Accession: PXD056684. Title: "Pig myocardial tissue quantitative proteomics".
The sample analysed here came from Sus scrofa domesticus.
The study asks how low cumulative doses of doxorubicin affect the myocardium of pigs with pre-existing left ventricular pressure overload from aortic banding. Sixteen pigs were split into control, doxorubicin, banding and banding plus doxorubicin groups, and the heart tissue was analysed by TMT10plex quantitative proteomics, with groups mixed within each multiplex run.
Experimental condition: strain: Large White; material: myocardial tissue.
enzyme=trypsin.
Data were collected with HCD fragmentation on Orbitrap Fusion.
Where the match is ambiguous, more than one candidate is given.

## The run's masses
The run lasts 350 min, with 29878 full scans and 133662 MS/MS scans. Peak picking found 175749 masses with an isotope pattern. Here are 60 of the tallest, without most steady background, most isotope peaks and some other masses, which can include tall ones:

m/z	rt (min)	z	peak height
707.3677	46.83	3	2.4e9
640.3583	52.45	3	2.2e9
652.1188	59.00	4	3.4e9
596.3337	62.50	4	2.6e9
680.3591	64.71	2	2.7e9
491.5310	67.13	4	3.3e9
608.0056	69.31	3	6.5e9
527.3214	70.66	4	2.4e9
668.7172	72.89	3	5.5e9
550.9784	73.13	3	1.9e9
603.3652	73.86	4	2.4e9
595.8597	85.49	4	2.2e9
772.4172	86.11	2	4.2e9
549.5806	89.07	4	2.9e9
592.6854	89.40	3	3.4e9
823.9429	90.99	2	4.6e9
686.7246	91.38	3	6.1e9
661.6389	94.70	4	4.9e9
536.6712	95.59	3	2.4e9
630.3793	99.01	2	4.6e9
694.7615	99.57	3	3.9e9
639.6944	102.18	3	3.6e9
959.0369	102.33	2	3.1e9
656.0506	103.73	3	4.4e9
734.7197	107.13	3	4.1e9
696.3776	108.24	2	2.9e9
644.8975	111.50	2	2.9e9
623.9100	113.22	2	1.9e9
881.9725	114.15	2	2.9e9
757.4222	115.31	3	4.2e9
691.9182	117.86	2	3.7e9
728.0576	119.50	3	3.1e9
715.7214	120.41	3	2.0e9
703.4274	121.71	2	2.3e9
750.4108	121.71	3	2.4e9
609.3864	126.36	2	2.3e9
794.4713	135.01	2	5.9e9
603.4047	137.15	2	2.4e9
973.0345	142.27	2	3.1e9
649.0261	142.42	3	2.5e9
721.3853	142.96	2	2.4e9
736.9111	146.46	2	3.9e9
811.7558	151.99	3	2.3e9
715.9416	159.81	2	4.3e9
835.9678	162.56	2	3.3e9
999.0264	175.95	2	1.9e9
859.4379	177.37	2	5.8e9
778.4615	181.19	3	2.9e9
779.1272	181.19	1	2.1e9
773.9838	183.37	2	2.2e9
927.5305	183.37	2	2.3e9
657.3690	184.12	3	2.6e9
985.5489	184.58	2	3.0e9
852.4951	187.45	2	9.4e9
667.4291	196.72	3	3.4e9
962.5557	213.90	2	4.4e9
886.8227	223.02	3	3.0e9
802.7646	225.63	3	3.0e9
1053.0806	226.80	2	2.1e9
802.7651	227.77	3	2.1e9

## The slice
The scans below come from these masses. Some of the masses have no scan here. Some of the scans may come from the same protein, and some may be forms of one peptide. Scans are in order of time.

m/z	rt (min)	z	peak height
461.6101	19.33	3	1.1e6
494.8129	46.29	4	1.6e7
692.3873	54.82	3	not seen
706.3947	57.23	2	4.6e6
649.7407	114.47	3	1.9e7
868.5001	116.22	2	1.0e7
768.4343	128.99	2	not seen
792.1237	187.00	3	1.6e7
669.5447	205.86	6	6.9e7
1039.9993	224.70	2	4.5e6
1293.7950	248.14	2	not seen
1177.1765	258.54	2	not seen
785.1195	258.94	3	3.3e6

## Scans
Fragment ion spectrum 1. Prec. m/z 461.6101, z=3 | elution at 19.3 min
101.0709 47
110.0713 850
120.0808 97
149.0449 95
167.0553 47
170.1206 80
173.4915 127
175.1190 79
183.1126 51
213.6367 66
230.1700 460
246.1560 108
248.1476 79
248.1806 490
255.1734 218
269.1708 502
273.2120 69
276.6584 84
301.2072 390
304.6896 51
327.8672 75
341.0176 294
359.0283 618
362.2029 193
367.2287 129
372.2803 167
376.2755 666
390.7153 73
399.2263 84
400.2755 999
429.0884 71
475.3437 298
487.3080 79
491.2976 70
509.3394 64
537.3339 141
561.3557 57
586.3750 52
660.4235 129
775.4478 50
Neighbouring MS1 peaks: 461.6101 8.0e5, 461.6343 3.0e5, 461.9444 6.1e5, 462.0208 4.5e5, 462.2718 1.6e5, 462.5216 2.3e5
Candidate: (+229.16)-AVHADGQVK(+229.16)
ID confidence: confident, 99%
Not ruled out: n/a
Protein: Programmed cell death 6-interacting protein (PDCD6IP, A0A8D0Q6H0)
What each peak is: 101.0709 -> imm Q, 110.0713 -> imm H, 230.1700 -> whole tag, 269.1708 -> b3 2+, 273.2120 -> a1, 301.2072 -> b1, 304.6896 -> b4 2+, 362.2029 -> b5 2+, 372.2803 -> a2, 376.2755 -> y1, 390.7153 -> b6 2+, 400.2755 -> b2, 475.3437 -> y2, 509.3394 -> a3, 537.3339 -> b3, 586.3750 -> y3-NH3, 660.4235 -> y4, 775.4478 -> y5

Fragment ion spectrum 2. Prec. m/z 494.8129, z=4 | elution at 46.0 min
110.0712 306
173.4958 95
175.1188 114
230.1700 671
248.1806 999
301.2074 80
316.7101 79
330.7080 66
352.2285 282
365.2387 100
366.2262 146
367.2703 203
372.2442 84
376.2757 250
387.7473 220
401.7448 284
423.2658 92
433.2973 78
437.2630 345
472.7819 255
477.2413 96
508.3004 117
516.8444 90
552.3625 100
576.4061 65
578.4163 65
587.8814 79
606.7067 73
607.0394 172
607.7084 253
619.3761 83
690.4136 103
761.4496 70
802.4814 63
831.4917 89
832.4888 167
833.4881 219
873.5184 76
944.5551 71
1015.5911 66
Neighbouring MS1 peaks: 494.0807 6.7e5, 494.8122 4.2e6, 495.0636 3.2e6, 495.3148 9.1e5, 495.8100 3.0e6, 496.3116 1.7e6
Candidate: (+229.16)-GGENK(+229.16)EGIK(+229.16)K(+229.16)
ID confidence: tentative, 55%
Not ruled out: n/a
Protein: Cerebellar deration related protein 2 (CDR2, A0A8D0MJK8), if the peptide is right
What each peak is: 230.1700 -> whole tag, 367.2703 -> y2 2+, 376.2757 -> y1, 423.2658 -> y9 4+, 472.7819 -> b5 2+, 516.8444 -> y5 2+, 944.5551 -> b5

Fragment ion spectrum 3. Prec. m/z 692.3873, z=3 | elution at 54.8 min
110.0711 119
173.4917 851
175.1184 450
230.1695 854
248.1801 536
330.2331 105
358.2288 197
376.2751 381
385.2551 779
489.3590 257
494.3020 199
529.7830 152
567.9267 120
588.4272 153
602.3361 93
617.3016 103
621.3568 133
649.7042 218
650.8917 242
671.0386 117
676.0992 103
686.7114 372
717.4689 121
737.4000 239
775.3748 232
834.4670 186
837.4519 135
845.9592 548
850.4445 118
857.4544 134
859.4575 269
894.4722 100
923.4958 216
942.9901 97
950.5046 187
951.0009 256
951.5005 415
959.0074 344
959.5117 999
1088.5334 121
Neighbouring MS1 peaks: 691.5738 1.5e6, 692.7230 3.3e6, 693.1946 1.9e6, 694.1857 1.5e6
Candidate: (+229.16)-QSNSEANLREEVLK(+229.16)
ID confidence: fairly confident, 90%
Not ruled out: n/a
Protein: Programmed cell death 6-interacting protein (PDCD6IP, A0A8D0Q6H0)
What each peak is: 230.1695 -> whole tag, 330.2331 -> a1, 358.2288 -> b1, 376.2751 -> y1, 489.3590 -> y2, 588.4272 -> y3, 650.8917 -> y9 2+, 686.7114 -> p-NH3 3+, 717.4689 -> y4, 775.3748 -> b5, 850.4445 -> b13 2+

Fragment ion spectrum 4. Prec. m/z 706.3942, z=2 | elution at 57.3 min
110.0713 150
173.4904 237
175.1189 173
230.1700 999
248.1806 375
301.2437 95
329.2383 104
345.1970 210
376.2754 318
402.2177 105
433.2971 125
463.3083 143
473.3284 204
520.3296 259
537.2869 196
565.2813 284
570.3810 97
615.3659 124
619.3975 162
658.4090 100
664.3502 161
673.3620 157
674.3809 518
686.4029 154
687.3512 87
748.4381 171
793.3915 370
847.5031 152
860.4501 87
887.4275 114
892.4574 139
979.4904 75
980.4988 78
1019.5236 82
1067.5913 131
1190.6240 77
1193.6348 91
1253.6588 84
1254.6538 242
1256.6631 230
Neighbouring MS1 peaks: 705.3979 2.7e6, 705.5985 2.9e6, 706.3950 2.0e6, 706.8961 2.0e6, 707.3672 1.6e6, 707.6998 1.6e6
Candidate: (+229.16)-DGYVEVSGK(+229.16)
ID confidence: confident, 99%
Not ruled out: n/a
Protein: Heat shock protein family B (small) member 8 (A0A8D1BP29)
What each peak is: 230.1700 -> whole tag, 345.1970 -> b1, 376.2754 -> y1, 402.2177 -> b2, 433.2971 -> y2, 520.3296 -> y3, 537.2869 -> a3, 565.2813 -> b3, 619.3975 -> y4, 664.3502 -> b4, 748.4381 -> y5, 793.3915 -> b5, 847.5031 -> y6, 892.4574 -> b6, 979.4904 -> b7, 980.4988 -> b7 iso1, 1067.5913 -> y8

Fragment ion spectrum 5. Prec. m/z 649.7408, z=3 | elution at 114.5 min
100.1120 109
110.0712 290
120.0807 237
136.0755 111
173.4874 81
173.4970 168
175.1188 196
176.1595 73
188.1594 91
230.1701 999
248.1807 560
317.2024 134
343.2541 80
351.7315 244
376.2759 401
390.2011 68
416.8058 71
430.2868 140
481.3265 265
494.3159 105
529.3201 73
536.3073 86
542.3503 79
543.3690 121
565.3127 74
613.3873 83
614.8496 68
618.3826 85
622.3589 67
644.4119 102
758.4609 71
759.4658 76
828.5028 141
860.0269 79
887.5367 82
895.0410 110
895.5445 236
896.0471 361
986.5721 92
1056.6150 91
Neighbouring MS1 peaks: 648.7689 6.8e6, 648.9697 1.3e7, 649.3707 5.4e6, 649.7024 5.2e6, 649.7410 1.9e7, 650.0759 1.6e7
Candidate: (+229.16)-SLLTNLDEVK(+229.16)K(+229.16)
ID confidence: confident, 99%
Not ruled out: n/a
Protein: Programmed cell death 6-interacting protein (PDCD6IP, A0A8D0Q6H0)
What each peak is: 230.1701 -> whole tag, 317.2024 -> b1, 376.2759 -> y1, 416.8058 -> y3 2+, 430.2868 -> b2, 481.3265 -> y4 2+, 543.3690 -> b3, 644.4119 -> b4, 758.4609 -> b5, 759.4658 -> y9 2+, 986.5721 -> b7

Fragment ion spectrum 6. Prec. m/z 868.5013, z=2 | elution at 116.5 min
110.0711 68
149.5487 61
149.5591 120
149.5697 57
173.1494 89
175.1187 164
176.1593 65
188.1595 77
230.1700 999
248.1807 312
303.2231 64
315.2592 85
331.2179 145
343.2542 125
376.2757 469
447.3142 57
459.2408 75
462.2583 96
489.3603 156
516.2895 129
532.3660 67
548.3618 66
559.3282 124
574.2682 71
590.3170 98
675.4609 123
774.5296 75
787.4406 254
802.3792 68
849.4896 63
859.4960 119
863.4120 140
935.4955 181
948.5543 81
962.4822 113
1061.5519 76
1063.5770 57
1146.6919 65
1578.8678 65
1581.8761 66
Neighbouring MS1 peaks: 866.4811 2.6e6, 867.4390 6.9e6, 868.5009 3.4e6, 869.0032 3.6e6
Candidate: (+229.16)-TMQGSEVVSVLK(+229.16)
ID confidence: confident, 99%
Not ruled out: n/a
Protein: Programmed cell death 6-interacting protein (PDCD6IP, A0A8D0Q6H0)
What each peak is: 230.1700 -> whole tag, 303.2231 -> a1, 331.2179 -> b1, 376.2757 -> y1, 462.2583 -> b2, 489.3603 -> y2, 590.3170 -> b3, 675.4609 -> y4, 774.5296 -> y5, 859.4960 -> p-H2O 2+, 863.4120 -> b6, 962.4822 -> b7, 1061.5519 -> b8, 1146.6919 -> y9
Likely co-fragmented peptide: (+229.16)-LSEIDVSTEGVK(+229.16) (2+), giving 532.3660 -> y3, 559.3282 -> b3, 787.4406 -> b5, 849.4896 -> y6, 948.5543 -> y7, 1063.5770 -> y8

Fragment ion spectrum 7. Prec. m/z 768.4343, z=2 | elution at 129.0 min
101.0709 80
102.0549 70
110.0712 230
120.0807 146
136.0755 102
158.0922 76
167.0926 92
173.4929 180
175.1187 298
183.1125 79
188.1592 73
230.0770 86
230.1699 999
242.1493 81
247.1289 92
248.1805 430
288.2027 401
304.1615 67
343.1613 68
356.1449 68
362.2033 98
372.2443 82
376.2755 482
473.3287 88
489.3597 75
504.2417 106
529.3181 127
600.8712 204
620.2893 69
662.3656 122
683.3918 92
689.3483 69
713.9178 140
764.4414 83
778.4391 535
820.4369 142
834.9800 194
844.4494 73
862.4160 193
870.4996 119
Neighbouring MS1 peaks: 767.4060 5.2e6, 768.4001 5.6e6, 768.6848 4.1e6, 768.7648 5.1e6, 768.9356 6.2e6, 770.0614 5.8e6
Candidate: (+229.16)-SGLSSPVYIDLR
ID confidence: fairly confident, 90%
Not ruled out: n/a
Protein: Uridine 5'-monophosphate synthase (UMPS, F1SQ55)
What each peak is: 136.0755 -> imm Y, 158.0922 -> y1-NH3, 175.1187 -> y1, 230.1699 -> whole tag, 288.2027 -> y2, 778.4391 -> y6

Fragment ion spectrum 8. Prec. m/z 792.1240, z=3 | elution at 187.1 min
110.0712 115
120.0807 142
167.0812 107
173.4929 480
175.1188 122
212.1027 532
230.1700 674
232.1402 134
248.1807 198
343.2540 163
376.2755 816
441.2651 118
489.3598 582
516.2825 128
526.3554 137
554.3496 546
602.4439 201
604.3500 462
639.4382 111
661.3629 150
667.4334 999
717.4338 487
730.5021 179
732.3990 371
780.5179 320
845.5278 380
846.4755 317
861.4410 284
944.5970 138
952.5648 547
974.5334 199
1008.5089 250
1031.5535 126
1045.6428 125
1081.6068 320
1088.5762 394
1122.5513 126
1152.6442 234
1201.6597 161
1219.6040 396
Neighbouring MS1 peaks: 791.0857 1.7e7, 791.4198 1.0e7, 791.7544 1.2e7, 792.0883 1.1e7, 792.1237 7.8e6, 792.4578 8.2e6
Candidate: (+229.16)-STSVIEQGGIQTVDQLIK(+229.16)
ID confidence: confident, 99%
Not ruled out: n/a
Protein: Programmed cell death 6-interacting protein (PDCD6IP, A0A8D0Q6H0)
What each peak is: 230.1700 -> whole tag, 376.2755 -> y1, 489.3598 -> y2, 602.4439 -> y3, 604.3500 -> b4, 717.4338 -> b5, 730.5021 -> y4, 845.5278 -> y5, 846.4755 -> b6, 944.5970 -> y6, 974.5334 -> b7, 1031.5535 -> b8, 1045.6428 -> y7, 1088.5762 -> b9, 1201.6597 -> b10
Likely co-fragmented peptide: (+229.16)-PGGLLLGDEAPNFEANTTIGR (3+), giving 175.1188 -> y1, 232.1402 -> y2, 441.2651 -> b3, 554.3496 -> b4, 661.3629 -> y6, 667.4334 -> b5, 732.3990 -> y7, 780.5179 -> b6, 861.4410 -> y8, 952.5648 -> b8, 1008.5089 -> y9, 1081.6068 -> b9, 1122.5513 -> y10, 1152.6442 -> b10, 1219.6040 -> y11

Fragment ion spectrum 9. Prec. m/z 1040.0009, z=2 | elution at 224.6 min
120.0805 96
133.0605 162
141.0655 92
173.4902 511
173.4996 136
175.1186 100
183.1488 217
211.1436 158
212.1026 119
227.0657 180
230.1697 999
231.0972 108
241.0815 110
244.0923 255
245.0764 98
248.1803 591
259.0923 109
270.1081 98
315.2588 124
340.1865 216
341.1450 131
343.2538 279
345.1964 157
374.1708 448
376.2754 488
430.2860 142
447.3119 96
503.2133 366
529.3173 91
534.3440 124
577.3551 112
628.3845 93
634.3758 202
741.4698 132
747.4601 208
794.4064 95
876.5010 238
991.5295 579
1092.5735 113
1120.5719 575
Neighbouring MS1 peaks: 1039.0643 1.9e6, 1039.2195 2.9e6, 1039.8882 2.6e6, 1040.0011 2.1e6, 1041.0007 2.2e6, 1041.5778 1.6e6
Candidate: (+229.16)-LSFGLEDEPLEAGTEEN
ID confidence: confident, 99%
Not ruled out: n/a
Protein: Erlin (ERLIN2, A0A5G2QQ72)
What each peak is: 120.0805 -> imm F, 133.0605 -> y1, 230.1697 -> whole tag, 244.0923 -> y2-H2O, 245.0764 -> y2-NH3, 315.2588 -> a1, 340.1865 -> internal EPL, 343.2538 -> b1, 430.2860 -> b2, 577.3551 -> b3, 634.3758 -> b4, 747.4601 -> b5, 876.5010 -> b6, 991.5295 -> b7, 1092.5735 -> a8, 1120.5719 -> b8

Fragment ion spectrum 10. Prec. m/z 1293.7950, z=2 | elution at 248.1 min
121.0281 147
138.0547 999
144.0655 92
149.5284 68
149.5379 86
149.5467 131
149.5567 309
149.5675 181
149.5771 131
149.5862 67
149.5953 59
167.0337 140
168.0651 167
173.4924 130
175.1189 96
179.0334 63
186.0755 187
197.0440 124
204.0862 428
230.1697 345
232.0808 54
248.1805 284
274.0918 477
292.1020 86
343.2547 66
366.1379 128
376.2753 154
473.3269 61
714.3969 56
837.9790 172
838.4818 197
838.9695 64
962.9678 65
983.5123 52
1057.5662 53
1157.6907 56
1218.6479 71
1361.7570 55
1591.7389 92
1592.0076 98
Candidate: unassigned

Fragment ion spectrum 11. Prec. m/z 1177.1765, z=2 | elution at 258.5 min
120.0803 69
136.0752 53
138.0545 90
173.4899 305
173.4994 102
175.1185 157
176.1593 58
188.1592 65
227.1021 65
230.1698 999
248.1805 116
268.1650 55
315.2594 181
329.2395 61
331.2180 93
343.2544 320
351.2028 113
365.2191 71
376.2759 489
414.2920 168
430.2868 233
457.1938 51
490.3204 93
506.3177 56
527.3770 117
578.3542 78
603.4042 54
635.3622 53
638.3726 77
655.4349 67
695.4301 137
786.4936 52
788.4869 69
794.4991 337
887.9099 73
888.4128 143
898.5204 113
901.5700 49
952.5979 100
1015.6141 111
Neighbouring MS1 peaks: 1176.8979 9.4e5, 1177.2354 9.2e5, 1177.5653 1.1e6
Candidate: (+229.16)-LALQQDLTSMAPGLVIQAVR
ID confidence: fairly confident, 90%
Not ruled out: n/a
Protein: Erlin (ERLIN2, A0A5G2QQ72)
What each peak is: 175.1185 -> y1, 230.1698 -> whole tag, 268.1650 -> internal PGL, 315.2594 -> a1, 343.2544 -> b1, 414.2920 -> b2, 527.3770 -> b3, 655.4349 -> b4, 898.5204 -> b6, 952.5979 -> y9

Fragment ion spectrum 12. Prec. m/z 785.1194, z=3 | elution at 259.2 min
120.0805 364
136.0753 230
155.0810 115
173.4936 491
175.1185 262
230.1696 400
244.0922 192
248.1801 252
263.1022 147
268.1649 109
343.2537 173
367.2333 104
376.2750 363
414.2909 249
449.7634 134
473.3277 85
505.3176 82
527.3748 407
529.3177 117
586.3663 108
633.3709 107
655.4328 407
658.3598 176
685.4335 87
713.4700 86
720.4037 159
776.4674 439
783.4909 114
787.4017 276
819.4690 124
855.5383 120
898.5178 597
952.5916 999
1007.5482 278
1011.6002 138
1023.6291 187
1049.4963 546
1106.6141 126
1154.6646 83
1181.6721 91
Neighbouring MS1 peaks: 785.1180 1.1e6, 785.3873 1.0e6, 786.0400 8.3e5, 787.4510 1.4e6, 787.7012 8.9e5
Same neutral mass as scan 11, in a different charge state. The peaks in common include that scan's b1, b2, b3, b4, b6, y1 and y9.
Candidate: (+229.16)-LALQQDLTSMAPGLVIQAVR
ID confidence: confident, 99%
Not ruled out: n/a
Protein: Erlin (ERLIN2, A0A5G2QQ72)
What each peak is: 155.0810 -> internal PG, 175.1185 -> y1, 230.1696 -> whole tag, 244.0922 -> internal QD, 268.1649 -> internal PGL, 343.2537 -> b1, 367.2333 -> internal PGLV, 414.2909 -> b2, 527.3748 -> b3, 586.3663 -> y5, 655.4328 -> b4, 685.4335 -> y6, 783.4909 -> b5, 855.5383 -> y8, 898.5178 -> b6, 952.5916 -> y9, 1011.6002 -> b7, 1023.6291 -> y10, 1154.6646 -> y11, 1181.6721 -> b9-H2O
Likely co-fragmented peptide: (+229.16)-AEVEEFDVVVSTVSPTFIR (3+), giving 529.3177 -> b3, 633.3709 -> y5, 658.3598 -> b4, 720.4037 -> y6, 787.4017 -> b5, 819.4690 -> y7, 1007.5482 -> y9, 1049.4963 -> b7, 1106.6141 -> y10

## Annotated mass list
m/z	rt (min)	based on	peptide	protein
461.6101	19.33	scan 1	(+229.16)-AVHADGQVK(+229.16)	PDCD6IP
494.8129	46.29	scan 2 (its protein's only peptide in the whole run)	(+229.16)-GGENK(+229.16)EGIK(+229.16)K(+229.16) (uncertain)	CDR2, if the peptide is right (rests on one peptide)
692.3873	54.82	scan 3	(+229.16)-QSNSEANLREEVLK(+229.16)	PDCD6IP
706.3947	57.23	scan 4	(+229.16)-DGYVEVSGK(+229.16)	Heat shock protein family B (small) member 8 (A0A8D1BP29)
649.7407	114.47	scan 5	(+229.16)-SLLTNLDEVK(+229.16)K(+229.16)	PDCD6IP
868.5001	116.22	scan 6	(+229.16)-TMQGSEVVSVLK(+229.16)	PDCD6IP
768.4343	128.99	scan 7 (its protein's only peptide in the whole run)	(+229.16)-SGLSSPVYIDLR	UMPS (rests on one peptide)
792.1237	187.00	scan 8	(+229.16)-STSVIEQGGIQTVDQLIK(+229.16)	PDCD6IP
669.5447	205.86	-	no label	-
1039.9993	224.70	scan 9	(+229.16)-LSFGLEDEPLEAGTEEN	ERLIN2
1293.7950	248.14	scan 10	no label	-
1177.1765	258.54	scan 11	(+229.16)-LALQQDLTSMAPGLVIQAVR	ERLIN2
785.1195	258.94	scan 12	(+229.16)-LALQQDLTSMAPGLVIQAVR	ERLIN2

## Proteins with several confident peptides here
- Scans 1, 3, 5, 6 and 8: 5 peptides of Programmed cell death 6-interacting protein (PDCD6IP, A0A8D0Q6H0). These scans cover residues 426-443, 507-515, 547-569 and 646-659 of its 885 residues.
- Scans 9, 11 and 12: 2 peptides of Erlin (ERLIN2, A0A5G2QQ72). These scans cover residues 195-214 and 368-384 of its 384 residues.